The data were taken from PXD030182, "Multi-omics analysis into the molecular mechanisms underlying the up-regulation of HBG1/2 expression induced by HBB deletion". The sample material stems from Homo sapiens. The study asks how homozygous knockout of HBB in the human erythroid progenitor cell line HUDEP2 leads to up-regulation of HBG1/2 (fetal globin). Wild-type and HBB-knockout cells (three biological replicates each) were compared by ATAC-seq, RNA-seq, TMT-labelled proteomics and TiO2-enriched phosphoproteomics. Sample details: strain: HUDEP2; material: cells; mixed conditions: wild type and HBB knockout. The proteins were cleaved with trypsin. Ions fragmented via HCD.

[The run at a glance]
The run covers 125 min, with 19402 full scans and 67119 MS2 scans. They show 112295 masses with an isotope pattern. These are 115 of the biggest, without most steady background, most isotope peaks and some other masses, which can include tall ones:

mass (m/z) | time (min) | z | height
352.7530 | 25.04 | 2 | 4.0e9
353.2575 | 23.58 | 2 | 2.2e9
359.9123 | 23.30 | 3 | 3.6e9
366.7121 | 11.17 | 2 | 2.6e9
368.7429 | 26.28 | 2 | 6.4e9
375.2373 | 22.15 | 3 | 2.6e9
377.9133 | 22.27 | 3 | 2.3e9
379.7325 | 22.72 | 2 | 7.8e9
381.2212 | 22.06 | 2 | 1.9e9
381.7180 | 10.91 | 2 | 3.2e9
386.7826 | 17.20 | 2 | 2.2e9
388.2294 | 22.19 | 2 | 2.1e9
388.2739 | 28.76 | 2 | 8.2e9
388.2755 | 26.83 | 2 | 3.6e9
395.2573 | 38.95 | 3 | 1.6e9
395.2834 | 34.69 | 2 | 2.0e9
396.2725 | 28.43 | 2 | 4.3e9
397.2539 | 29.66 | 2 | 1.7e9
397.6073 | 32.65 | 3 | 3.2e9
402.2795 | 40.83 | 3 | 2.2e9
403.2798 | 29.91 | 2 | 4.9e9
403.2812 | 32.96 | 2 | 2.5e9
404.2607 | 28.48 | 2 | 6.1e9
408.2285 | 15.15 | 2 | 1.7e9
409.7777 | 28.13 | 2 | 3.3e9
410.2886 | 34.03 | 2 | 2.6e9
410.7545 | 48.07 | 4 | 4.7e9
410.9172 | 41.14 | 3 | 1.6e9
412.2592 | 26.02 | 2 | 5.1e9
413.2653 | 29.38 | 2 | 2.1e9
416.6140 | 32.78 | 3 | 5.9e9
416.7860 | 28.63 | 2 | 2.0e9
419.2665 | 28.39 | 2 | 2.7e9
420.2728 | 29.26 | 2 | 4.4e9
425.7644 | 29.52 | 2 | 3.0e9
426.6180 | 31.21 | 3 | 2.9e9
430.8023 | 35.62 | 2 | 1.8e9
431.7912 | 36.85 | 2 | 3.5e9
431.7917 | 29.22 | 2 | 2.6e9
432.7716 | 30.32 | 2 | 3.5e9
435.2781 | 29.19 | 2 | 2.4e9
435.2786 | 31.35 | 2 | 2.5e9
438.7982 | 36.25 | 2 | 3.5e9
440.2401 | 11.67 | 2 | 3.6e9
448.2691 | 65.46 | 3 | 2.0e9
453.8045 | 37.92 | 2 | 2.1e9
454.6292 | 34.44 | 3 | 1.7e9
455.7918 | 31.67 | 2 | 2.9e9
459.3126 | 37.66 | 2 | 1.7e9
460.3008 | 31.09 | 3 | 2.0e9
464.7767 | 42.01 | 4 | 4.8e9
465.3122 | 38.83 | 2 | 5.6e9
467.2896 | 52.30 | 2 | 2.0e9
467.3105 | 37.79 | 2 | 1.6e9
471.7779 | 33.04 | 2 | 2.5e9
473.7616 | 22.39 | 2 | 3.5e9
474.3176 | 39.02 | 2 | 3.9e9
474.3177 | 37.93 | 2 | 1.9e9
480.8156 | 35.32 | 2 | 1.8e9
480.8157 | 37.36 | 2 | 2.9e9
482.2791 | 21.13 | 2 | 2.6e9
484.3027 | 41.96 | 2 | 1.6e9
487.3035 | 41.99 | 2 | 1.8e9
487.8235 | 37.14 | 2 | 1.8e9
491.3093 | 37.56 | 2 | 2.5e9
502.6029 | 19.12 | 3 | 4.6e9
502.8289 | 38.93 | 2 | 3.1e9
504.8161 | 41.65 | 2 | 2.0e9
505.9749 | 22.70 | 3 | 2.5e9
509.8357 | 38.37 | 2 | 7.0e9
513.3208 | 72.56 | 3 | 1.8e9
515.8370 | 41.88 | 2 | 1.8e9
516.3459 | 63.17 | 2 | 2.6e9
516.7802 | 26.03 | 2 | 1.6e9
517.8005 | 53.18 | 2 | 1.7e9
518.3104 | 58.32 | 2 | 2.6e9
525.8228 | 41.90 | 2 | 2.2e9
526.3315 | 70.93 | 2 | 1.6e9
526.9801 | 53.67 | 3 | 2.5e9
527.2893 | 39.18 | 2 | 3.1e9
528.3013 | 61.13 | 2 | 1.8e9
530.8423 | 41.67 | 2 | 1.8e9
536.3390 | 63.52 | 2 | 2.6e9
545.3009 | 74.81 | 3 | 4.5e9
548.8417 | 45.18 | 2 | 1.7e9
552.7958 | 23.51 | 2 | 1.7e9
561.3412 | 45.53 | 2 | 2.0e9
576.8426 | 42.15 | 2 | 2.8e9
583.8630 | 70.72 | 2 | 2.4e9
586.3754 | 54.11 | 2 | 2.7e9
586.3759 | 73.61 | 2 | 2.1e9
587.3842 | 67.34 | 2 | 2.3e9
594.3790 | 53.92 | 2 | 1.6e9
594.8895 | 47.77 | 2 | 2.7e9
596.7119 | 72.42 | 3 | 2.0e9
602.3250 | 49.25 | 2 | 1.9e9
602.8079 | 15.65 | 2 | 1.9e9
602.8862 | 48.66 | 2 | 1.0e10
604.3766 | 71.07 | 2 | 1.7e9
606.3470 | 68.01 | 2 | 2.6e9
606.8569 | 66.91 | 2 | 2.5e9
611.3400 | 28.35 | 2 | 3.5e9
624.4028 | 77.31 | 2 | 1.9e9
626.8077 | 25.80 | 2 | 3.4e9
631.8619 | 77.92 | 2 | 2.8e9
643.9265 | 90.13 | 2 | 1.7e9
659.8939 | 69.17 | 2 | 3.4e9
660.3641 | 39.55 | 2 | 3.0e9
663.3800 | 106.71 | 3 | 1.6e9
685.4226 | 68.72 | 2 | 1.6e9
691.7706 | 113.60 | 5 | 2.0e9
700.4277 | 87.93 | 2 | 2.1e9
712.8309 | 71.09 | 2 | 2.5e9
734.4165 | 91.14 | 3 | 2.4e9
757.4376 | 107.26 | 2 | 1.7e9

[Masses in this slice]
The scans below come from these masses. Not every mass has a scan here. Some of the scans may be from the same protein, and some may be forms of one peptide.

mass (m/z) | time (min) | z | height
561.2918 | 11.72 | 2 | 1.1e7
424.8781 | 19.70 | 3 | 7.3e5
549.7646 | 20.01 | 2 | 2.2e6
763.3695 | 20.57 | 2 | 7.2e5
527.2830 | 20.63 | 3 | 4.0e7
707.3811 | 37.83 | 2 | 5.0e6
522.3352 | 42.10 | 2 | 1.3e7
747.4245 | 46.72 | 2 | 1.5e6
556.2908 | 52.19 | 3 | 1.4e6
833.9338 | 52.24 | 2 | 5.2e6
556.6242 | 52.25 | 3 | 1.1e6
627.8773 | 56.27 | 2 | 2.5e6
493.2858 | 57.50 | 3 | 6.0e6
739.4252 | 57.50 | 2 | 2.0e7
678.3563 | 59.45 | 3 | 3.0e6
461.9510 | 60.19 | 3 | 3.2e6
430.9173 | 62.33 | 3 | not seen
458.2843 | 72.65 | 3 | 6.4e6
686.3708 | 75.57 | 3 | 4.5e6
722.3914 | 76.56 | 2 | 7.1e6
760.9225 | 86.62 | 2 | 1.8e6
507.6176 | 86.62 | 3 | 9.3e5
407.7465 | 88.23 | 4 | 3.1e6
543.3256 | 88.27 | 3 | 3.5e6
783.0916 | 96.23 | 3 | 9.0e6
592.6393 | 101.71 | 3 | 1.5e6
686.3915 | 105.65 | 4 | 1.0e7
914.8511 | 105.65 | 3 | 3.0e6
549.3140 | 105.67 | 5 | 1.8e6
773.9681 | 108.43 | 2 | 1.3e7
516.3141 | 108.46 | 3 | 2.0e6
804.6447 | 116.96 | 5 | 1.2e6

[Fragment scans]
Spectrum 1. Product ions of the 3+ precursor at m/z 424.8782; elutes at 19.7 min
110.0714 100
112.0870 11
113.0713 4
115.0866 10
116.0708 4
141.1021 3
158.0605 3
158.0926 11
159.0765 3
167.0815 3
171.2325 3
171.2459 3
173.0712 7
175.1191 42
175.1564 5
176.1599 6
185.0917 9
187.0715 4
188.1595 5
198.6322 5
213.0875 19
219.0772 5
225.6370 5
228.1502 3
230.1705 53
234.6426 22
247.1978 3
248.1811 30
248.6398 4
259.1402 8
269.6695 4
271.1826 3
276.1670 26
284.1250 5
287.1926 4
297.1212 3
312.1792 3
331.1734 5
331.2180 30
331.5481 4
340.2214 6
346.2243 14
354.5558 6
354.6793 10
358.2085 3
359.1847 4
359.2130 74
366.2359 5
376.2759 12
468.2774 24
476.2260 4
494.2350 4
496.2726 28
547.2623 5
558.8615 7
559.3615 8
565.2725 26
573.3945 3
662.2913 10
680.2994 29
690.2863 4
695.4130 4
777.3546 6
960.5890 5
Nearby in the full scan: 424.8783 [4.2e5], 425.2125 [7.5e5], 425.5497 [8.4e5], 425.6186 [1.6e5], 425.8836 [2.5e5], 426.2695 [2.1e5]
Candidate peptides:
- (+229.16)-EHPDAW(+31.99)TR (strong)
From: Exportin-1 (XPO1, O14980)
Peak identities: imm H (110.0714); b1 (359.2130); tag ion (230.1705); y1 (175.1191); a1 (331.2180); y5 (680.2994); b2 (496.2726); y4 (565.2725); y2 (276.1670); a2 (468.2774); PD internal (213.0875); imm R-NH3 (112.0870); y1-NH3 (158.0926); b4 2+ (354.6793); y5-H2O (662.2913); PD-CO internal (185.0917); y2-NH3 (259.1402); y6 (777.3546); y4-H2O (547.2623); PDA internal (284.1250); y3 (494.2350); b2 2+ (248.6398); y3-H2O (476.2260); DA internal (187.0715); DA-CO internal (159.0765)

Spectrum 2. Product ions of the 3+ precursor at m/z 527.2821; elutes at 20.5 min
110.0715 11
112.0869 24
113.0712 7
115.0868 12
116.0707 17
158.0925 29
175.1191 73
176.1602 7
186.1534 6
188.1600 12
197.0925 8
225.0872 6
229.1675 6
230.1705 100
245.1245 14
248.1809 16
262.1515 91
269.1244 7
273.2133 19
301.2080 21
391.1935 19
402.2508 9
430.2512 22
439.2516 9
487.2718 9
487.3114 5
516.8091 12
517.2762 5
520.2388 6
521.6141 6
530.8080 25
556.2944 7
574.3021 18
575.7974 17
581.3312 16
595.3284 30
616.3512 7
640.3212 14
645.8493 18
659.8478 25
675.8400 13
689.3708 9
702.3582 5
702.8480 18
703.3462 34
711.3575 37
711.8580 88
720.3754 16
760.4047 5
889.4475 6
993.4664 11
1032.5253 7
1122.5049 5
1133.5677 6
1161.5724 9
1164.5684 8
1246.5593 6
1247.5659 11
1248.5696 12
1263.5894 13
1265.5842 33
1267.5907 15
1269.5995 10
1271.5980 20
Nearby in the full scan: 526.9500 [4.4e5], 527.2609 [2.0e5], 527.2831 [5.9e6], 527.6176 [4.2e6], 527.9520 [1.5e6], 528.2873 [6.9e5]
Candidate peptides:
- (+229.16)-AEGSEK(+229.16)EESR (very strong)
From: Leucine-rich repeat-containing protein 47 (LRRC47, Q8N1G4)
Peak identities: tag ion (230.1705); y2 (262.1515); y1 (175.1191); b5 (703.3462); b7 2+ (595.3284); y1-NH3 (158.0925); b8 2+ (659.8478); b6 2+ (530.8080); imm R-NH3 (112.0869); b2 (430.2512); b1 (301.2080); y3 (391.1935); a1 (273.2133); b4 (574.3021); y8 2+ (575.7974); y9 2+ (640.3212); y2-NH3 (245.1245); y5 2+ (439.2516); b3 (487.2718); EK(+229.16)E internal (616.3512); b4-H2O (556.2944); y8-NH3 (1133.5677); y4 (520.2388); EK(+229.16) internal (487.3114)

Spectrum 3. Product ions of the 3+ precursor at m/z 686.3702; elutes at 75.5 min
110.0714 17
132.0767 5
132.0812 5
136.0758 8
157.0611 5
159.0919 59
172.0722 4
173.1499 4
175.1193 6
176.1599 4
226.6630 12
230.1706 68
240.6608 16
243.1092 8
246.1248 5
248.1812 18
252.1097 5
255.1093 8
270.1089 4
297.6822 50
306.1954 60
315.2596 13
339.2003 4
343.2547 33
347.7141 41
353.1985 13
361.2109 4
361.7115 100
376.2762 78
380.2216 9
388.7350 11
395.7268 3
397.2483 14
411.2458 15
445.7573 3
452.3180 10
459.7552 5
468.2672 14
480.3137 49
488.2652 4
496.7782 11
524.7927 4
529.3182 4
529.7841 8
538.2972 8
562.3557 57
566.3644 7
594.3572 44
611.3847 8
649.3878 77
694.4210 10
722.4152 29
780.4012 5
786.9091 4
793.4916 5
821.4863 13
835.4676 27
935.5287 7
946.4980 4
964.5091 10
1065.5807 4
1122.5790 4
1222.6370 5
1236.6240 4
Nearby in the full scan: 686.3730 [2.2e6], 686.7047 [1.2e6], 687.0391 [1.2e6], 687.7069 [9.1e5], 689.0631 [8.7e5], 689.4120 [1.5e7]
Candidate peptides:
- (+229.16)-LHNQVNGTEWSWK(+229.16) (very strong)
From: Exportin-1 (XPO1, O14980)
Peak identities: b4 2+ (361.7115); y1 (376.2762); y3 (649.3878); tag ion (230.1706); imm W (159.0919); y2 (562.3557); b3 2+ (297.6822); b2 (480.3137); b3 (594.3572); b1 (343.2547); b4 (722.4152); y4 (835.4676); imm H (110.0714); b2 2+ (240.6608); b5 2+ (411.2458); b6 2+ (468.2672); b4-NH3 2+ (353.1985); a1 (315.2596); b5 (821.4863); b7 2+ (496.7782); y5 (964.5091); a4 (694.4210); a2 (452.3180); b8-H2O 2+ (538.2972); NQ internal (243.1092); b6 (935.5287); a3 (566.3644); a5 (793.4916); b9 (1222.6370); b6-NH3 2+ (459.7552); y11-H2O 2+ (780.4012); HN internal (252.1097); NG internal (172.0722); y8 (1236.6240); y7 (1122.5790); b7-NH3 2+ (488.2652); y5-H2O (946.4980)

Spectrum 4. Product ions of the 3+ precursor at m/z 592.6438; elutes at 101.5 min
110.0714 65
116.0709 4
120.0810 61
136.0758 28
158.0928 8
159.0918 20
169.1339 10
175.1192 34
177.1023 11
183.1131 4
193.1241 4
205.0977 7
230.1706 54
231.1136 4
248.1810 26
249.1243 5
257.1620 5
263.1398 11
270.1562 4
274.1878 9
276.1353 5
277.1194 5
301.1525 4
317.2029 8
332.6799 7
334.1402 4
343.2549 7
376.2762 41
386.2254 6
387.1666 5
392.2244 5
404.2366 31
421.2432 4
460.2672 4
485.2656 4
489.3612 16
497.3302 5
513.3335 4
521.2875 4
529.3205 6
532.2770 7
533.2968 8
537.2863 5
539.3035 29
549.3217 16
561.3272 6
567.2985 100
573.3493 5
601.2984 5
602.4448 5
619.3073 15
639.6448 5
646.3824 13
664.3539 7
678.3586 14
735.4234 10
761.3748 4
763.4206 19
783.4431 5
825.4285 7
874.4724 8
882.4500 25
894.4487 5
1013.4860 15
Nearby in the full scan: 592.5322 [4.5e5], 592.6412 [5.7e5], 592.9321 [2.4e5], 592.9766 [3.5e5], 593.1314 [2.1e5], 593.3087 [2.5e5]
Candidate peptides:
- (+229.16)-SSYPVMGFEFQVR (strong)
From: WD repeat and FYVE domain-containing protein 1 (WDFY1, Q8IWB7)
Peak identities: b3 (567.2985); imm F (120.0810); tag ion (230.1706); y1 (175.1192); b2 (404.2366); a3 (539.3035); imm Y (136.0758); y7 (882.4500); b5 (763.4206); y8 (1013.4860); y5 (678.3586); GF-CO internal (177.1023); a5 (735.4234); y2 (274.1878); y1-NH3 (158.0928); b1 (317.2029); y6 (825.4285); GF internal (205.0977); b4 (664.3539); b2-H2O (386.2254); FE internal (277.1194); y2-NH3 (257.1620); FQ internal (276.1353); FE-CO internal (249.1243); GFE internal (334.1402)
Probably mixed in: (+229.16)-MTALHWATEHNHQEVVELLIK(+229.16) [z=5] - y1 (376.2762); y2 (489.3612); b3 (533.2968); y3 (602.4448); b4 (646.3824); b5 (783.4431)

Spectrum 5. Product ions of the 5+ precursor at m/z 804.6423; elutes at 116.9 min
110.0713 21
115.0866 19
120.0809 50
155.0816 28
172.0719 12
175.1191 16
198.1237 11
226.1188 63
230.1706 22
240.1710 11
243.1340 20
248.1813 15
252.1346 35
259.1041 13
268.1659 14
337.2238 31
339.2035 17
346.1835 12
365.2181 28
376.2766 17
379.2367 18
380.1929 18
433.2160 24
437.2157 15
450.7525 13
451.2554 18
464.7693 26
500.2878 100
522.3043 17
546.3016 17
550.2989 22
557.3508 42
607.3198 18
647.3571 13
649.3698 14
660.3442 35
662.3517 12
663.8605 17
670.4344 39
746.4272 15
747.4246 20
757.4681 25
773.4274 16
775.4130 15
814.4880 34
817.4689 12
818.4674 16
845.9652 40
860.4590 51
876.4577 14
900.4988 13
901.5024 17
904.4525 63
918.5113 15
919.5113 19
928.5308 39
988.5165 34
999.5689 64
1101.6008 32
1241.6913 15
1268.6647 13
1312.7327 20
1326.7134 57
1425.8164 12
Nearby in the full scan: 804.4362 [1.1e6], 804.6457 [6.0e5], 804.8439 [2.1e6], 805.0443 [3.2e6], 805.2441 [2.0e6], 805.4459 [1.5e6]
Candidate peptides:
- (+229.16)-VLDLSGNALEALPPGQGLGPAEPPGLPQLQSLNLSGNR (very strong)
From: Leucine-rich repeat-containing protein 47 (LRRC47, Q8N1G4)
Peak identities: b8 (999.5689); GPA internal (226.1188); y12 (1326.7134); y8 (860.4590); b3 (557.3508); y16 2+ (845.9652); b4 (670.4344); b7 (928.5308); PPG internal (252.1346); y6 (660.3442); y9 (988.5165); b6 (814.4880); y10 (1101.6008); LPPG internal (365.2181); b5 (757.4681); y4 (433.2160); PPGQGL internal (550.2989); tag ion (230.1706); b11 (1312.7327); PPGQ internal (380.1929); ALPP internal (379.2367); LPQ internal (339.2035); y5 (546.3016); y12 2+ (663.8605); y7 (773.4274); y1 (175.1191); b10 (1241.6913); PPGQG internal (437.2157); LGP internal (268.1659); SGN internal (259.1041); y3 (346.1835); b12 (1425.8164)

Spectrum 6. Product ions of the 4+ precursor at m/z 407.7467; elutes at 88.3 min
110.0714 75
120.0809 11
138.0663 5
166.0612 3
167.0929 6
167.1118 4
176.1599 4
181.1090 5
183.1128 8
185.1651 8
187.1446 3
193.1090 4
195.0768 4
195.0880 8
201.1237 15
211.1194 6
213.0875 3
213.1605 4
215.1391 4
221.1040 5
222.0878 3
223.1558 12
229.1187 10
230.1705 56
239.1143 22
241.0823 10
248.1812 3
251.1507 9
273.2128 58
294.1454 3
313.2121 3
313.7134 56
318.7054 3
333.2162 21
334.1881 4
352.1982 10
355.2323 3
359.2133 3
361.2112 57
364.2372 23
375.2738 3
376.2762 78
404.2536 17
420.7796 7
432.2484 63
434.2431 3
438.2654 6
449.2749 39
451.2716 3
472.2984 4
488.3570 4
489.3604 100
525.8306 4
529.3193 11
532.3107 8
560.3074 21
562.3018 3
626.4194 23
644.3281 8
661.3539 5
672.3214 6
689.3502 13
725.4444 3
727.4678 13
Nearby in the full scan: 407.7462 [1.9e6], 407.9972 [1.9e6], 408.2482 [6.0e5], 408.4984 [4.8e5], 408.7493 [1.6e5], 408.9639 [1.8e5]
Candidate peptides:
- (+229.16)-MAQEVLTHLK(+229.16) (very strong)
From: Exportin-1 (XPO1, O14980)
Peak identities: y2 (489.3604); y1 (376.2762); imm H (110.0714); b2 (432.2484); b1 (361.2112); tag ion (230.1705); y3 2+ (313.7134); y3 (626.4194); y4 2+ (364.2372); TH internal (239.1143); a1 (333.2162); b3 (560.3074); a2 (404.2536); EV-CO internal (201.1237); y4 (727.4678); b4 (689.3502); HL-CO internal (223.1558); EV internal (229.1187); LTH internal (352.1982); HL internal (251.1507); VL-CO internal (185.1651); a3 (532.3107); y5 2+ (420.7796); b4-NH3 (672.3214); TH-CO internal (211.1194); a4 (661.3539); TH-H2O internal (221.1040); LT internal (215.1391); LTH-H2O internal (334.1881); VL internal (213.1605); y7-H2O 2+ (525.8306); LT-CO internal (187.1446); y4-H2O 2+ (355.2323)

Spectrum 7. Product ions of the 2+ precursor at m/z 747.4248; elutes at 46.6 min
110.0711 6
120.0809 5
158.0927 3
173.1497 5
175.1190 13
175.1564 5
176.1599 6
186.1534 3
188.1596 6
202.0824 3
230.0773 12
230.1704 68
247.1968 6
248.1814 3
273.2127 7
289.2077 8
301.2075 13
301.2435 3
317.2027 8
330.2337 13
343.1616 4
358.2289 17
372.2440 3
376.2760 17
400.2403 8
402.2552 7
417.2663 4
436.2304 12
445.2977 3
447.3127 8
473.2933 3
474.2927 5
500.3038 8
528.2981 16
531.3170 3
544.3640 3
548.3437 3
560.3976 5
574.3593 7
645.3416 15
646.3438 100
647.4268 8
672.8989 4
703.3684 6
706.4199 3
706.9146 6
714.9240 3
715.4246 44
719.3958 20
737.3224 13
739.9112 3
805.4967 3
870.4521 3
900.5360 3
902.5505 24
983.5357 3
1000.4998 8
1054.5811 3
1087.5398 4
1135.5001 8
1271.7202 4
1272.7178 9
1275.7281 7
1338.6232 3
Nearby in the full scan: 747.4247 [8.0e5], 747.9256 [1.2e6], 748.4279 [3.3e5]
Candidate peptides:
- (+229.16)-SM(+15.99)QPGTSLAK(+229.16) (strong)
From: tRNA methyltransferase 10 homolog C (TRMT10C, Q7L0Y3)
Peak identities: tag ion (230.1704); precursor-CH4SO 2+ (715.4246); y7 (902.5505); y1 (376.2760); b3-CH4SO (528.2981); b1 (317.2027); a1 (289.2077); y4 (647.4268); b2-CH4SO (400.2403); y2 (447.3127); y3 (560.3976); b8-CH4SO (983.5357); y6 (805.4967); b7-CH4SO (870.4521)

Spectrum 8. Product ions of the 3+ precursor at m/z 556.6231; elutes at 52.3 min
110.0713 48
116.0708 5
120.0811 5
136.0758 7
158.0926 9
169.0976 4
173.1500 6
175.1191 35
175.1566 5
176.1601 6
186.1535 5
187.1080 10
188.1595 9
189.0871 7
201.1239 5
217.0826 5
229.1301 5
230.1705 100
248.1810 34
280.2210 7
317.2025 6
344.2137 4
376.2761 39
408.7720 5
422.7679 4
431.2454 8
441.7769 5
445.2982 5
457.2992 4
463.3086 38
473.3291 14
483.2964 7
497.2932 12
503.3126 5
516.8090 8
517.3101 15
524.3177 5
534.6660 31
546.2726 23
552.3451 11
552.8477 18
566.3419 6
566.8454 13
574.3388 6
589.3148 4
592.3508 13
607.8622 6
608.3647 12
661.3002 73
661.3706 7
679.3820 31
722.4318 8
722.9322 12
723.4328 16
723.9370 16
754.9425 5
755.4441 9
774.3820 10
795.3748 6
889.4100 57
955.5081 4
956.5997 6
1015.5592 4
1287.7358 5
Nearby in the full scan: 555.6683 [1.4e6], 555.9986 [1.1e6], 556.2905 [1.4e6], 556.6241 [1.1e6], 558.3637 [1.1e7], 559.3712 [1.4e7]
Candidate peptides:
- (+229.16)-SNDDLDVSESK(+229.16) via the M+1 peak (very strong)
From: NAD-dependent protein deacetylase sirtuin-1 (SIRT1, Q96EB6)
Peak identities: tag ion (230.1705); b4 (661.3002); b6 (889.4100); y1 (376.2761); y2 (463.3086); y4 (679.3820); b3 (546.2726); y3 (592.3508); b5 (774.3820); b2 (431.2454); y4-H2O (661.3706); y3-H2O (574.3388); b1 (317.2025); y2-H2O (445.2982)

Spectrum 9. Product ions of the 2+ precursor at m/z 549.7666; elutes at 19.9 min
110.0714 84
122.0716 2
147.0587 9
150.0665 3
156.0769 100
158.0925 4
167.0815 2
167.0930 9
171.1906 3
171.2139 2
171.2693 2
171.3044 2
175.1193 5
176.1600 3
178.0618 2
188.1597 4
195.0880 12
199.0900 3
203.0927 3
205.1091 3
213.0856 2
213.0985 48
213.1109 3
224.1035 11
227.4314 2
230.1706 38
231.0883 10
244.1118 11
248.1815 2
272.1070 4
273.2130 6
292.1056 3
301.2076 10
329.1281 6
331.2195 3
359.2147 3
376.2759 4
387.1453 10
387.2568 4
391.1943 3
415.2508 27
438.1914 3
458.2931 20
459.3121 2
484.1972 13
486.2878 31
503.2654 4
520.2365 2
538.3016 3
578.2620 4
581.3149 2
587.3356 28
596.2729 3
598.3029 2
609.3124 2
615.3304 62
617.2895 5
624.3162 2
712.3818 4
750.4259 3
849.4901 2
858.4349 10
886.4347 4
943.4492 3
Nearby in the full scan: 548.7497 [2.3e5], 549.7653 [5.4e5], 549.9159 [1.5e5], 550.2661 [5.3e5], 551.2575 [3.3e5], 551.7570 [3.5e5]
Candidate peptides:
- [+229.1629]-ANAEPC[+71.0371]GH (strong)
From: 1-phosphatidylinositol 3-phosphate 5-kinase (PIKFYVE, Q9Y2I7)
Peak identities: y1 (156.0769); imm H (110.0714); b4 (615.3304); y2 (213.0985); tag ion (230.1706); b3 (486.2878); a4 (587.3356); b2 (415.2508); a3 (458.2931); y4 (484.1972); y2-H2O (195.0880); PC[+71.0371]-CO internal (244.1118); a6 (858.4349); y3 (387.1453); b1 (301.2076); a1 (273.2130); PC[+71.0371]G internal (329.1281); b6 (886.4347); b5 (712.3818); PC[+71.0371] internal (272.1070); a2 (387.2568); b7 (943.4492); b4-NH3 (598.3029)

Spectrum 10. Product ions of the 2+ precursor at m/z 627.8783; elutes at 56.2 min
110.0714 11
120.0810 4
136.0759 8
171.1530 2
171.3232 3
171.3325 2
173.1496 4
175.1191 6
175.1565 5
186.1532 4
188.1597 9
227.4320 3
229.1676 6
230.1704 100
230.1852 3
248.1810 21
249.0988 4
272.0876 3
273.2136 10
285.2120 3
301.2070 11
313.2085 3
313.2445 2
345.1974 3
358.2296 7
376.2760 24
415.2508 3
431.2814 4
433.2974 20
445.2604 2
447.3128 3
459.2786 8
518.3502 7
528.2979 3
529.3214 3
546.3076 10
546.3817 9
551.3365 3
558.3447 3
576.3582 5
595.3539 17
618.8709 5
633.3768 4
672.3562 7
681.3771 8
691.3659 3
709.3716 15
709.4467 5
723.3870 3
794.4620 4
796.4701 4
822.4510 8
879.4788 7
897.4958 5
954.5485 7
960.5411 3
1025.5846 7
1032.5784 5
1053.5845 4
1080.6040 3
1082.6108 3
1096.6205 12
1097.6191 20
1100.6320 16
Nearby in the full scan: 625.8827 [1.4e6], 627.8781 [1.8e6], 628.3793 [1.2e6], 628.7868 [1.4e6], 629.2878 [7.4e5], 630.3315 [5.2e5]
Candidate peptides:
- (+229.16)-AGTSYLGK(+229.16) (very strong)
From: Pleckstrin homology domain-containing family M member 2 (PLEKHM2, Q8IWE5)
Peak identities: tag ion (230.1704); y1 (376.2760); y2 (433.2974); b5 (709.3716); b1 (301.2070); a1 (273.2136); b4 (546.3076); y3 (546.3817); b6 (822.4510); a5 (681.3771); b3 (459.2786); imm Y (136.0759); b2 (358.2296); y7 (954.5485); b7 (879.4788); precursor-H2O 2+ (618.8709); y4 (709.4467); a6 (794.4620); a3 (431.2814); y5 (796.4701); b5-H2O (691.3659); b4-H2O (528.2979)

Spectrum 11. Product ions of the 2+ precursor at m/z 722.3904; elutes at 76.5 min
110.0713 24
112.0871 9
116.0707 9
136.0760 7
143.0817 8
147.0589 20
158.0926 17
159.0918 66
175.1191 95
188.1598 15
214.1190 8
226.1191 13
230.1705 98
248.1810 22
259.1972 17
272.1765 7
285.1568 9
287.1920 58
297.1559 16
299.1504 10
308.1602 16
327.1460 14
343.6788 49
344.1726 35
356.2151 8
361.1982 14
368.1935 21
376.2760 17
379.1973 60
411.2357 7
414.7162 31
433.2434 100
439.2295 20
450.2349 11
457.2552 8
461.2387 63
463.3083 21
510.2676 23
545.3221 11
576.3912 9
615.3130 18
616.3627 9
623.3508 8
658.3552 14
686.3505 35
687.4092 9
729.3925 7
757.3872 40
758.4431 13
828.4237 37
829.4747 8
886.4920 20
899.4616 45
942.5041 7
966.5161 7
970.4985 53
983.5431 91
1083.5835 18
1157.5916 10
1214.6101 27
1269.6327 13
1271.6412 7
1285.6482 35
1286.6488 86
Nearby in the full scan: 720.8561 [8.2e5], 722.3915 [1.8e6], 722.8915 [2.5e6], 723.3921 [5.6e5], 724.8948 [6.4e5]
Candidate peptides:
- [+229.1629]-GC[+71.0371]PGAAAAALWR (strong)
From: NAD-dependent protein deacetylase sirtuin-1 (SIRT1, Q96EB6)
Peak identities: a2 (433.2434); tag ion (230.1705); y1 (175.1191); y10 (983.5431); imm W (159.0918); b2 (461.2387); b1 (287.1920); b9 (970.4985); b8 (899.4616); b6 (757.3872); b7 (828.4237); b5 (686.3505); y2-NH3 (344.1726); PGAAA internal (368.1935); PGAAAA internal (439.2295); y9 (886.4920); b10 (1083.5835); b4 (615.3130); y1-NH3 (158.0926); a1 (259.1972); PGAA internal (297.1559); a5 (658.3552); y2 (361.1982); PGA internal (226.1191); y4 (545.3221); y11 (1157.5916); y5 (616.3627); AAAA internal (285.1568); imm R-NH3 (112.0871); AAA internal (214.1190); AA internal (143.0817); y3-NH3 (457.2552); y8 (829.4747); y10-NH3 (966.5161); a9 (942.5041); a6 (729.3925)

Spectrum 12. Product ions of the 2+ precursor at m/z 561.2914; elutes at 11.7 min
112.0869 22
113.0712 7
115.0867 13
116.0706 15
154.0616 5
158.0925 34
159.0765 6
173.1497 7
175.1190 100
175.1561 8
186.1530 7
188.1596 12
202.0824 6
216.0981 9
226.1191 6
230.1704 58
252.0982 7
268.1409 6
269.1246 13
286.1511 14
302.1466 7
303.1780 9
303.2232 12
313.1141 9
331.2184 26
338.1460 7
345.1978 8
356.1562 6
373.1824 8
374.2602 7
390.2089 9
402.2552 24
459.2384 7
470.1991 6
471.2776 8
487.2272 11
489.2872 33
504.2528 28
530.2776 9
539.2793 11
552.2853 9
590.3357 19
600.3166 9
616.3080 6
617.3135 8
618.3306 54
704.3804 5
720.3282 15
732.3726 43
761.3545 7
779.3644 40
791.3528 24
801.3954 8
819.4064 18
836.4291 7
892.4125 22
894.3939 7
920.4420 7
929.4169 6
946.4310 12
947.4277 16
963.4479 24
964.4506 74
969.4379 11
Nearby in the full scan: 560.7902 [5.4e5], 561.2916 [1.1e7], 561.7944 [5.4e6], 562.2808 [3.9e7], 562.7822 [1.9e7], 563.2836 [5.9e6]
Candidate peptides:
- (+229.16)-TASENSQR (very strong)
From: Inhibitor of nuclear factor kappa-B kinase-interacting protein (IKBIP, Q70UQ0)
Peak identities: y1 (175.1190); tag ion (230.1704); b4 (618.3306); b5 (732.3726); y1-NH3 (158.0925); b3 (489.2872); y4 (504.2528); b1 (331.2184); b2 (402.2552); imm R-NH3 (112.0869); a4 (590.3357); b6 (819.4064); y6 (720.3282); y2-NH3 (286.1511); a1 (303.2232); y4-NH3 (487.2272); y3 (390.2089); SQ internal (216.0981); y2 (303.1780); b4-H2O (600.3166); precursor-H2O 2+ (552.2853); b3-H2O (471.2776); b6-H2O (801.3954); y3-NH3 (373.1824); a2 (374.2602); NS internal (202.0824); AS internal (159.0765); a5 (704.3804)

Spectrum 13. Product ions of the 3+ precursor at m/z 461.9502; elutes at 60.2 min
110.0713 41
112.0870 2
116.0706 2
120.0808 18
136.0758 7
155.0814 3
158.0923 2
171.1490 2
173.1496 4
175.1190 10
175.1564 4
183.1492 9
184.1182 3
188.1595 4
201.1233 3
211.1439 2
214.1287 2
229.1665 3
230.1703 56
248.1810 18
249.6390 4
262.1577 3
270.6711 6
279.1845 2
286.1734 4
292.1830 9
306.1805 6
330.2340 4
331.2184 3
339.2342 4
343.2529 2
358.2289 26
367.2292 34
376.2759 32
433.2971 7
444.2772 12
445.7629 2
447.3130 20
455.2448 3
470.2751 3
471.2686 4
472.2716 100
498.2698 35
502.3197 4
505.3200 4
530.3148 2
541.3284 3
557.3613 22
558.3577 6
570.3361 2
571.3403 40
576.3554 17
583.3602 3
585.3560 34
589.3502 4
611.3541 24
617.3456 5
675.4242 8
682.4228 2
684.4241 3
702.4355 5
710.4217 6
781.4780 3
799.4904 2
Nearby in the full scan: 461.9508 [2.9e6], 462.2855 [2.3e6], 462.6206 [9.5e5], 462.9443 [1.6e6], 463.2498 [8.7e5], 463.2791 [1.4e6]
Candidate peptides: not identified

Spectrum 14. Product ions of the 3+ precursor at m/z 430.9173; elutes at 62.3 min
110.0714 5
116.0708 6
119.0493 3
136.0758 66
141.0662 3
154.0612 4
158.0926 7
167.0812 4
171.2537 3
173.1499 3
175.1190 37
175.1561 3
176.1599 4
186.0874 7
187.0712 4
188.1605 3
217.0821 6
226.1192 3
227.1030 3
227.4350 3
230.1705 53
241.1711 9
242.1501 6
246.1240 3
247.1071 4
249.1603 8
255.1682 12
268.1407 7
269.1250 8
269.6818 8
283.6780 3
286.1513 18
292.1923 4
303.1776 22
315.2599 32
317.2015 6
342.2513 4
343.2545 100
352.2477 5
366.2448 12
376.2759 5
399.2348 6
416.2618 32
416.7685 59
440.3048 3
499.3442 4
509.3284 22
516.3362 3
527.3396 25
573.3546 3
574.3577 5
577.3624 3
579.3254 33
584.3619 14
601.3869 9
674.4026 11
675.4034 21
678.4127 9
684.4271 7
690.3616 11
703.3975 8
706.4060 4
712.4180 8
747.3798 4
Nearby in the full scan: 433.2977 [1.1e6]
Candidate peptides:
- (+229.16)-LPSGQYLQR (very strong)
From: Leucine--tRNA ligase, mitochondrial (LARS2, Q15031)
Peak identities: b1 (343.2545); imm Y (136.0758); tag ion (230.1705); y1 (175.1190); y4 (579.3254); y3 (416.2618); a1 (315.2599); b3 (527.3396); y2 (303.1776); b3-H2O (509.3284); y2-NH3 (286.1513); b4 (584.3619); y5-NH3 (690.3616); b5 (712.4180); a5 (684.4271); y1-NH3 (158.0926); GQ internal (186.0874); LQ internal (242.1501); y3-NH3 (399.2348); y6-NH3 (747.3798); a3 (499.3442); b2 (440.3048)

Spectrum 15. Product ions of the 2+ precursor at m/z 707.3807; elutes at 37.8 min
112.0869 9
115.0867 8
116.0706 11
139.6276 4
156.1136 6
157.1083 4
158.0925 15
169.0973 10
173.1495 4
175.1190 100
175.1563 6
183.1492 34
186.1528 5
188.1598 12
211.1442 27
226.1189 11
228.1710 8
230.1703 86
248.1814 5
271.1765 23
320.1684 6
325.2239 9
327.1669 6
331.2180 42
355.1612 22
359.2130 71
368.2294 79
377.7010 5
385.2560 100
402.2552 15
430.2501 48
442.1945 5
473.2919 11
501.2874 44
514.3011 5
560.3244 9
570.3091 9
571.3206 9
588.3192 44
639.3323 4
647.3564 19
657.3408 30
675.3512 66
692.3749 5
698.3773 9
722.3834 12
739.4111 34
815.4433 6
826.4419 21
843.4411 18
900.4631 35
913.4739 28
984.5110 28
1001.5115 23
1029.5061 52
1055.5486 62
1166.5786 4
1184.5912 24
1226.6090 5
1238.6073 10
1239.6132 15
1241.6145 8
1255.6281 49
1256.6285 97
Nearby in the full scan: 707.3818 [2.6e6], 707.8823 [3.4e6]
Candidate peptides:
- (+229.16)-EAASSPAGEPLR (very strong)
From: NAD-dependent protein deacetylase sirtuin-1 (SIRT1, Q96EB6)
Peak identities: y3 (385.2560); y1 (175.1190); tag ion (230.1703); y3-NH3 (368.2294); b1 (359.2130); b5 (675.3512); y11 (1055.5486); b9 (1029.5061); b2 (430.2501); b4 (588.3192); b3 (501.2874); a1 (331.2180); b8 (900.4631); y7 (739.4111); PL-CO internal (183.1492); b5-H2O (657.3408); y10 (984.5110); y9 (913.4739); PL internal (211.1442); y2-NH3 (271.1765); a9 (1001.5115); PAGE internal (355.1612); y8 (826.4419); a5 (647.3564); b7 (843.4411); a2 (402.2552); y1-NH3 (158.0925); y7-NH3 (722.3834); PAG internal (226.1189); a3 (473.2919); PA internal (169.0973); b4-H2O (570.3091); a4 (560.3244); y5 (571.3206); imm R-NH3 (112.0869); precursor-H2O 2+ (698.3773); a7 (815.4433); y4 (514.3011); y1-H2O (157.1083)

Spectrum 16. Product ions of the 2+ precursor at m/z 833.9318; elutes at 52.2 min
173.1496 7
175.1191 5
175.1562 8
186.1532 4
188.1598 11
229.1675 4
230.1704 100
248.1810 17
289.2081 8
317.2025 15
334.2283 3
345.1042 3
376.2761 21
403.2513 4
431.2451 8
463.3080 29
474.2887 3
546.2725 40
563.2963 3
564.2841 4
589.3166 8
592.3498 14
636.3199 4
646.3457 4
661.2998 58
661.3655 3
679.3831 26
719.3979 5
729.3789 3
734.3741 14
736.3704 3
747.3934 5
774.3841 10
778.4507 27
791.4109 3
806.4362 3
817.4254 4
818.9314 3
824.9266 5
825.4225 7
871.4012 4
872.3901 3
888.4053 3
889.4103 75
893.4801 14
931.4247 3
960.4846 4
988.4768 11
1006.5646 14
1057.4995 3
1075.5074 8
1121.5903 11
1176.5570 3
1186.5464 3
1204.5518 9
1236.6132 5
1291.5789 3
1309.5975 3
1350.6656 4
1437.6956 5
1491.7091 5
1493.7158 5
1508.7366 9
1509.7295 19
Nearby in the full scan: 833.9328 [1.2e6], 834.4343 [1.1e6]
Candidate peptides:
- (+229.16)-SNDDLDVSESK(+229.16) (very strong)
From: NAD-dependent protein deacetylase sirtuin-1 (SIRT1, Q96EB6)
Peak identities: tag ion (230.1704); b6 (889.4103); b4 (661.2998); b3 (546.2725); y2 (463.3080); y5 (778.4507); y4 (679.3831); y1 (376.2761); b1 (317.2025); y6 (893.4801); y7 (1006.5646); y3 (592.3498); b7 (988.4768); y8 (1121.5903); b5 (774.3841); b9 (1204.5518); b8 (1075.5074); b2 (431.2451); a1 (289.2081); precursor-NH3 2+ (825.4225); y9 (1236.6132); precursor-H2O 2+ (824.9266); y10 (1350.6656); b6-H2O (871.4012); a2 (403.2513); a7 (960.4846); b8-H2O (1057.4995); b9-H2O (1186.5464); b6-NH3 (872.3901); a9 (1176.5570); y4-H2O (661.3655); b10 (1291.5789); NDD internal (345.1042)

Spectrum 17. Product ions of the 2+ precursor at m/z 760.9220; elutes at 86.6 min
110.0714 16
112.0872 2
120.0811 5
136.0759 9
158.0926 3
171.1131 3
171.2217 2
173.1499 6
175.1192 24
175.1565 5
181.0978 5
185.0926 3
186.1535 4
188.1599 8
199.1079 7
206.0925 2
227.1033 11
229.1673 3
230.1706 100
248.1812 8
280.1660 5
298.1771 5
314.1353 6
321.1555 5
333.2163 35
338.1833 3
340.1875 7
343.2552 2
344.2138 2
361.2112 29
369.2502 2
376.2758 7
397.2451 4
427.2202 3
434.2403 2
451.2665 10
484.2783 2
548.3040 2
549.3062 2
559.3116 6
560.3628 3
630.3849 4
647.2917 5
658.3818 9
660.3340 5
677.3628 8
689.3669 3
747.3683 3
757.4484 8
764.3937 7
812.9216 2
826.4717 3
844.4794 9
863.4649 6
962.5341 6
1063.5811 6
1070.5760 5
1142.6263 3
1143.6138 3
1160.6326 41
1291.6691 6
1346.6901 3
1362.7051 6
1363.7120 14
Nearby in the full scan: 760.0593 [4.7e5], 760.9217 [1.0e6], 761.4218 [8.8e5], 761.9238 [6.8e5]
Candidate peptides:
- (+229.16)-MPTVVSPELYR (very strong)
From: 1-phosphatidylinositol 3-phosphate 5-kinase (PIKFYVE, Q9Y2I7)
Peak identities: tag ion (230.1706); y10 (1160.6326); a1 (333.2163); b1 (361.2112); y1 (175.1192); PE internal (227.1033); y3 (451.2665); b4 (658.3818); b6 (844.4794); imm Y (136.0759); b5 (757.4484); y5 (677.3628); y6 (764.3937); PT internal (199.1079); PEL internal (340.1875); y7 (863.4649); SPE internal (314.1353); b3 (559.3116); y9 (1063.5811); y8 (962.5341); y5-NH3 (660.3340); y2-NH3 (321.1555); PT-H2O internal (181.0978); PTV internal (298.1771); PTV-H2O internal (280.1660); b8 (1070.5760); a4 (630.3849); PTVV internal (397.2451); y10-H2O (1142.6263); y1-NH3 (158.0926); b6-H2O (826.4717); y6-NH3 (747.3683); y2 (338.1833); PT-CO internal (171.1131); y10-NH3 (1143.6138); SP internal (185.0926); SPEL internal (427.2202); imm R-NH3 (112.0872); y3-NH3 (434.2403); PTVVS internal (484.2783)

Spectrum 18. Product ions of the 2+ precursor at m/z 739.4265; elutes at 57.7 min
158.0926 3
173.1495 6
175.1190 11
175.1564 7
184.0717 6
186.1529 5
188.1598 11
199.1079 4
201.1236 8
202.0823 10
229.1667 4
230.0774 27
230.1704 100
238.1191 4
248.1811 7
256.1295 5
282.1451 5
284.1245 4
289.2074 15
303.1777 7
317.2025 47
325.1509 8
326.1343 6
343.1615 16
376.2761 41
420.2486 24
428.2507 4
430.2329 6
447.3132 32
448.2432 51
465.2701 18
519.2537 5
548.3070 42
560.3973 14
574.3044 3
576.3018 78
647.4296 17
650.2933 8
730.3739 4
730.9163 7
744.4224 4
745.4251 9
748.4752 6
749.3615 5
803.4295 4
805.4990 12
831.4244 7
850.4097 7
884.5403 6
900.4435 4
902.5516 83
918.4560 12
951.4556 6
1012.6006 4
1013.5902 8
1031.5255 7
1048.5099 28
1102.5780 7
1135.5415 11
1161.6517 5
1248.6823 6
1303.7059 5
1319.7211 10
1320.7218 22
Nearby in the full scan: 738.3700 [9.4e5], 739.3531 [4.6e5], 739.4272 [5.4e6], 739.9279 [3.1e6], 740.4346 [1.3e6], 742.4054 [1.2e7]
Compared with scan 7, the neutral mass is about 16.00 Da lighter. Recurring here: scan 7's b1, y1, y2, y3, y4, y6 and y7.
Candidate peptides:
- (+229.16)-SMQPGTSLAK(+229.16) (very strong)
From: tRNA methyltransferase 10 homolog C (TRMT10C, Q7L0Y3)
Peak identities: tag ion (230.1704); y7 (902.5516); b3 (576.3018); b2 (448.2432); b1 (317.2025); a3 (548.3070); y1 (376.2761); y2 (447.3132); a2 (420.2486); y4 (647.4296); PGTS internal (343.1615); a1 (289.2074); y3 (560.3973); b7 (918.4560); y6 (805.4990); y8-NH3 (1013.5902); SL internal (201.1236); b6 (831.4244); precursor-NH3 2+ (730.9163); b9 (1102.5780); y5 (748.4752); b2-H2O (430.2329); y7-H2O (884.5403); y9 (1161.6517); PGT internal (256.1295); a6 (803.4295); b7-H2O (900.4435); PGT-H2O internal (238.1191); y8-H2O (1012.6006); b5 (730.3739)

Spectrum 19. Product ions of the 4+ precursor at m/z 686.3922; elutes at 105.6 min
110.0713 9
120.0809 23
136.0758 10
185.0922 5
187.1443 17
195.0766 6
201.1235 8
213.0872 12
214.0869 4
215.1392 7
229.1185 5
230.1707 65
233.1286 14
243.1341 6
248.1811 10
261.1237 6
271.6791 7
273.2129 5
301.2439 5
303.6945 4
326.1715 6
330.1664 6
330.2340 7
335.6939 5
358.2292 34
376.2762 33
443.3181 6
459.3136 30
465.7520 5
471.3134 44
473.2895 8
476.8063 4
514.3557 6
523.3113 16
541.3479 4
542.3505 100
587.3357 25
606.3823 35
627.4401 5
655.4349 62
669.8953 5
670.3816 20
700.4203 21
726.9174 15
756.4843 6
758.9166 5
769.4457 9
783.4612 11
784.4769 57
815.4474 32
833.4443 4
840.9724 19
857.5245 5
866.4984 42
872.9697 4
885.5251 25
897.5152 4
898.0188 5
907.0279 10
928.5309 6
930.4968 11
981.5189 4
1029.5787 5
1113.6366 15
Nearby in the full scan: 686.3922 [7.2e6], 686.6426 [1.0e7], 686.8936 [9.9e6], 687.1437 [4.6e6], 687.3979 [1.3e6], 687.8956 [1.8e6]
Candidate peptides:
- (+229.16)-QLALETIDINK(+229.16)DPYFM(+15.99)K(+229.16) (very strong)
From: Splicing factor 3A subunit 2 (SF3A2, Q15428)
Peak identities: b3 (542.3505); tag ion (230.1707); b4 (655.4349); b5 (784.4769); b2 (471.3134); y5-CH4SO (866.4984); y3-CH4SO (606.3823); b1 (358.2292); y1 (376.2762); y2-CH4SO (459.3136); NK(+229.16)D internal (587.3357); b6 (885.5251); imm F (120.0809); DINK(+229.16) internal (700.4203); y3 (670.3816); y10-CH4SO 2+ (840.9724); TI-CO internal (187.1443); y2 (523.3113); b8 (1113.6366); y8-CH4SO 2+ (726.9174); PY-CO internal (233.1286); DP internal (213.0872); y5 (930.4968); imm Y (136.0758); b12 2+ (907.0279); y4-CH4SO (769.4457); ID-CO internal (201.1235); K(+229.16)D internal (473.2895); TI internal (215.1392); a1 (330.2340); a5 (756.4843); TID internal (330.1664); a3 (514.3557); PY internal (261.1237); a2 (443.3181); LE internal (243.1341); b12-H2O 2+ (898.0188); a6 (857.5245); ID internal (229.1185); a4 (627.4401); y8 2+ (758.9166); y3 2+ (335.6939); y5 2+ (465.7520); DP-CO internal (185.0922); y4 (833.4443); y6-CH4SO (981.5189); y10 2+ (872.9697); y3-CH4SO 2+ (303.6945)

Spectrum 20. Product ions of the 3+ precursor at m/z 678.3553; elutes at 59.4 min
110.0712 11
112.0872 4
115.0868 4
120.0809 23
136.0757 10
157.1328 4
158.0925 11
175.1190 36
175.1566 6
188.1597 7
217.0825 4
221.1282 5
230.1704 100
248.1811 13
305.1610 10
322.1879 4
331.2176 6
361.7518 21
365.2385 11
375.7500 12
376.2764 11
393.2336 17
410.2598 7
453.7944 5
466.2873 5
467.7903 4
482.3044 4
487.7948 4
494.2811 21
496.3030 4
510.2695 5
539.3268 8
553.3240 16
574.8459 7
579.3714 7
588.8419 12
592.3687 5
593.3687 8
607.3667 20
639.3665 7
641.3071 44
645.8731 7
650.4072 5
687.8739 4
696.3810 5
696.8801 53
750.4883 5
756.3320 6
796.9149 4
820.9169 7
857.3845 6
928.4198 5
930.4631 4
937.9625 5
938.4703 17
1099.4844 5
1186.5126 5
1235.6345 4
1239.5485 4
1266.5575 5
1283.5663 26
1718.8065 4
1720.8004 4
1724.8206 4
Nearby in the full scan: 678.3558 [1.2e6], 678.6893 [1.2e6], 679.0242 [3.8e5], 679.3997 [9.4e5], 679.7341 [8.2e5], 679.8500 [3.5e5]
Candidate peptides:
- (+229.16)-YK(+229.16)PSGNATDMSTFR (very strong)
From: Intraflagellar transport protein 81 homolog (IFT81, Q8WYA0)
Peak identities: tag ion (230.1704); b9 2+ (696.8801); y5 (641.3071); y1 (175.1190); y12 (1283.5663); imm F (120.0809); b1 (393.2336); b6 2+ (553.3240); b2 2+ (375.7500); b7 2+ (588.8419); y1-NH3 (158.0925); a1 (365.2385); imm Y (136.0757); y2-NH3 (305.1610); y13 2+ (820.9169); b8 2+ (639.3665); y7 (857.3845); y6 (756.3320); y8 (928.4198); b2 (750.4883); y4 (510.2695); y11 (1186.5126); y10 (1099.4844); b9-H2O 2+ (687.8739); b11-H2O 2+ (796.9149); b4 2+ (467.7903); imm R-NH3 (112.0872); y2 (322.1879); b5 2+ (496.3030); TD internal (217.0825)

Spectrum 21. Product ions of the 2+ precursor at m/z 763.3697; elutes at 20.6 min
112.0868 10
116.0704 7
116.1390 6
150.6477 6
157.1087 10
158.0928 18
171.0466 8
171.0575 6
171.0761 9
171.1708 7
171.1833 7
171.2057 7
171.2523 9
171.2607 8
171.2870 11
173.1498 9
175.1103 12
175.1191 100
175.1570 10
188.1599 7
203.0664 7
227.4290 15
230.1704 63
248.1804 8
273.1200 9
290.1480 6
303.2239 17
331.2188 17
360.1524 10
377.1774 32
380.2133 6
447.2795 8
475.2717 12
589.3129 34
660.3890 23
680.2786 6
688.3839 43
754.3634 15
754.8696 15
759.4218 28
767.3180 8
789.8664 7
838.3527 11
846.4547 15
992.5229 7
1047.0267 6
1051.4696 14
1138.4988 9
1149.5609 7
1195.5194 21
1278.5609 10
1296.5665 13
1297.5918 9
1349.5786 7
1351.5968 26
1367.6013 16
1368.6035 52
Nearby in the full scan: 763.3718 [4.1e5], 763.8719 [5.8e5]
Candidate peptides:
- (+229.16)-TGSGGVASSSESN(+0.98)R (very strong)
From: Splicing factor 3A subunit 2 (SF3A2, Q15428)
Peak identities: y1 (175.1191); tag ion (230.1704); b6 (688.3839); b5 (589.3129); y3 (377.1774); b7 (759.4218); a6 (660.3890); y13 (1195.5194); y1-NH3 (158.0928); b1 (331.2188); a1 (303.2239); precursor-H2O 2+ isotope (754.8696); b8 (846.4547); precursor-H2O 2+ (754.3634); y11 (1051.4696); b3 (475.2717); y8 (838.3527); y1-H2O (157.1087); y3-NH3 (360.1524); imm R-NH3 (112.0868); y2-NH3 (273.1200); y12 (1138.4988); y7 (767.3180); a3 (447.2795); b11 (1149.5609); SN(+0.98) internal (203.0664); y2 (290.1480)

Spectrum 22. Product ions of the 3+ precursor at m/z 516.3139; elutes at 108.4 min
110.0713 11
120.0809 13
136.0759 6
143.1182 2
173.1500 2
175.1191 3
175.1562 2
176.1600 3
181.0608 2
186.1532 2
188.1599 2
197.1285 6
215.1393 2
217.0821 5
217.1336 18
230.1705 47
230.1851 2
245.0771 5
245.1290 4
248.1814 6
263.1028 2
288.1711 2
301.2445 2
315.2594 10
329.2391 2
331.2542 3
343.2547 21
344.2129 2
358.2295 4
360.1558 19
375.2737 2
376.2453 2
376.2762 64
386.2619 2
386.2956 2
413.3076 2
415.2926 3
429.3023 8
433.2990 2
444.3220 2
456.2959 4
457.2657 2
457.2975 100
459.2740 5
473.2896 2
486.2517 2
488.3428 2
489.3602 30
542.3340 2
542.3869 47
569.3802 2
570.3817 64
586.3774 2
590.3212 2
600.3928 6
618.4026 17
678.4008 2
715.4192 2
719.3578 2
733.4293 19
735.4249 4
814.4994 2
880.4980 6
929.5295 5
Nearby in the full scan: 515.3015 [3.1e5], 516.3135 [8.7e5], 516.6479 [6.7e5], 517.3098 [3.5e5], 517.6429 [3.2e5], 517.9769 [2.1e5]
Candidate peptides:
- (+229.16)-INIPFDELK(+229.16) (very strong)
From: GDP-Man:Man(3)GlcNAc(2)-PP-Dol alpha-1,2-mannosyltransferase (ALG11, Q2TAA5)
Peak identities: b2 (457.2975); b3 (570.3817); y1 (376.2762); tag ion (230.1705); a3 (542.3869); y2 (489.3602); b1 (343.2547); PFD internal (360.1558); y4 (733.4293); PF-CO internal (217.1336); y3 (618.4026); imm F (120.0809); a1 (315.2594); a2 (429.3023); y3-H2O (600.3928); y5 (880.4980); DE internal (245.0771); b6 (929.5295); DE-CO internal (217.0821); PF internal (245.1290); b5 (814.4994); y4-H2O (715.4192); FD internal (263.1028)

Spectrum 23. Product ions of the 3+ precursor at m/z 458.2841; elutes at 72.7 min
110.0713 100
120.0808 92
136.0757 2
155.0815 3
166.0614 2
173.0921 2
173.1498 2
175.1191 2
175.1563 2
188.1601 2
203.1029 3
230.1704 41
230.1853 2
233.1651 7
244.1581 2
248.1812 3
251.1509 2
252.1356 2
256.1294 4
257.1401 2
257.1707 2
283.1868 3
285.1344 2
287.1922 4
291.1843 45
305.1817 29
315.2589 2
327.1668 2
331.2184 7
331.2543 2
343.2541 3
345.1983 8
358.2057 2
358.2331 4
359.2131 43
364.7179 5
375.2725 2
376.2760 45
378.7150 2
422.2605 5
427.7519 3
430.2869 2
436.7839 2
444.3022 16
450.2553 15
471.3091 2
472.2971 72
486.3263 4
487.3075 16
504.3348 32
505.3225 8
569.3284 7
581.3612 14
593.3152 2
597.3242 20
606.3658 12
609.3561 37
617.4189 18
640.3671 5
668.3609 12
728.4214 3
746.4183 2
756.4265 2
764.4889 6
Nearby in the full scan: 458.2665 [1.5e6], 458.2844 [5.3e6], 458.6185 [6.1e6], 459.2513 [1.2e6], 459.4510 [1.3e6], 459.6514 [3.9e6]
Candidate peptides:
- (+229.16)-ELHFLQK(+229.16) (very strong)
From: Intraflagellar transport protein 81 homolog (IFT81, Q8WYA0)
Peak identities: imm H (110.0713); imm F (120.0808); b2 (472.2971); y1 (376.2760); b1 (359.2131); tag ion (230.1704); b3 (609.3561); y2 (504.3348); b3 2+ (305.1817); y3 (617.4189); y2-NH3 (487.3075); a2 (444.3022); a3 (581.3612); a1 (331.2184); y4 (764.4889); y2-H2O (486.3263); b4 (756.4265); LH internal (251.1509); y2-NH3 2+ (244.1581); b4 2+ (378.7150); HF-CO internal (257.1401); HF internal (285.1344)

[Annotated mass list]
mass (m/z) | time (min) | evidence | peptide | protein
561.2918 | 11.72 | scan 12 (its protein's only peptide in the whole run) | (+229.16)-TASENSQR | IKBIP (rests on one peptide)
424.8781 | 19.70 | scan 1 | (+229.16)-EHPDAW(+31.99)TR | XPO1
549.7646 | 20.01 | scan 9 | [+229.1629]-ANAEPC[+71.0371]GH | PIKFYVE
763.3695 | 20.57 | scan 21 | (+229.16)-TGSGGVASSSESN(+0.98)R | SF3A2
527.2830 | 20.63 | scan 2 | (+229.16)-AEGSEK(+229.16)EESR | LRRC47
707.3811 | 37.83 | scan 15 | (+229.16)-EAASSPAGEPLR | SIRT1
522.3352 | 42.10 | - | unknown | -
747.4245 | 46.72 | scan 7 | (+229.16)-SM(+15.99)QPGTSLAK(+229.16) | TRMT10C
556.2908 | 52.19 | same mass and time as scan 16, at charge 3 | (+229.16)-SNDDLDVSESK(+229.16) | SIRT1
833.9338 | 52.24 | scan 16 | (+229.16)-SNDDLDVSESK(+229.16) | SIRT1
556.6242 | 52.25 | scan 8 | (+229.16)-SNDDLDVSESK(+229.16) via the M+1 peak | SIRT1
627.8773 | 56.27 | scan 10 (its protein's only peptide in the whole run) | (+229.16)-AGTSYLGK(+229.16) | PLEKHM2 (rests on one peptide)
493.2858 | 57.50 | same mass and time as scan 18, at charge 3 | (+229.16)-SMQPGTSLAK(+229.16) | TRMT10C
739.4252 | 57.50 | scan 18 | (+229.16)-SMQPGTSLAK(+229.16) | TRMT10C
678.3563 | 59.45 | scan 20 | (+229.16)-YK(+229.16)PSGNATDMSTFR | IFT81
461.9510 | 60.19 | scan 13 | unknown | -
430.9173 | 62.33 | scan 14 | (+229.16)-LPSGQYLQR | LARS2
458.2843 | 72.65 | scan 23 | (+229.16)-ELHFLQK(+229.16) | IFT81
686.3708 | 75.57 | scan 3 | (+229.16)-LHNQVNGTEWSWK(+229.16) | XPO1
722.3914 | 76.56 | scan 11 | [+229.1629]-GC[+71.0371]PGAAAAALWR | SIRT1
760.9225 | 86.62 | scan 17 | (+229.16)-MPTVVSPELYR | PIKFYVE
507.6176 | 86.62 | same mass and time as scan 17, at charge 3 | (+229.16)-MPTVVSPELYR | PIKFYVE
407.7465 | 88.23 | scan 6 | (+229.16)-MAQEVLTHLK(+229.16) | XPO1
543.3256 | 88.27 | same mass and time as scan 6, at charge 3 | (+229.16)-MAQEVLTHLK(+229.16) | XPO1
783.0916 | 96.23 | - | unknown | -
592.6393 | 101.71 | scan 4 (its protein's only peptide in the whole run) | (+229.16)-SSYPVMGFEFQVR | WDFY1 (rests on one peptide)
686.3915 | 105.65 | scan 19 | (+229.16)-QLALETIDINK(+229.16)DPYFM(+15.99)K(+229.16) | SF3A2
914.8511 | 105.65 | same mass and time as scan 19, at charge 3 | (+229.16)-QLALETIDINK(+229.16)DPYFM(+15.99)K(+229.16) | SF3A2
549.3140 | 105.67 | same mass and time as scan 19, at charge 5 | (+229.16)-QLALETIDINK(+229.16)DPYFM(+15.99)K(+229.16) | SF3A2
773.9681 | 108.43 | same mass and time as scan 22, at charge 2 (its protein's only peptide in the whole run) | (+229.16)-INIPFDELK(+229.16) | ALG11 (rests on one peptide)
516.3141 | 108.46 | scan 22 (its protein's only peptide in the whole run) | (+229.16)-INIPFDELK(+229.16) | ALG11 (rests on one peptide)
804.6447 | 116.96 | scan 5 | (+229.16)-VLDLSGNALEALPPGQGLGPAEPPGLPQLQSLNLSGNR | LRRC47

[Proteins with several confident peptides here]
- Scans 1, 3 and 6: 3 peptides of Exportin-1 (XPO1, O14980). These scans cover residues 45-62 and 480-492 of its 1071 residues.
- Scans 2 and 5: 2 peptides of Leucine-rich repeat-containing protein 47 (LRRC47, Q8N1G4). These scans cover residues 103-140 and 272-281 of its 583 residues.
- Scans 8, 11, 15 and 16: 3 peptides of NAD-dependent protein deacetylase sirtuin-1 (SIRT1, Q96EB6). These scans cover residues 23-34, 66-77 and 562-572 of its 747 residues.
- Scans 9 and 17: 2 peptides of 1-phosphatidylinositol 3-phosphate 5-kinase (PIKFYVE, Q9Y2I7). These scans cover residues 1354-1361 and 2063-2073 of its 2098 residues.
- Scans 19 and 21: 2 peptides of Splicing factor 3A subunit 2 (SF3A2, Q15428). These scans cover residues 11-24 and 32-48 of its 464 residues.
- Scans 20 and 23: 2 peptides of Intraflagellar transport protein 81 homolog (IFT81, Q8WYA0). These scans cover residues 74-87 and 291-297 of its 676 residues.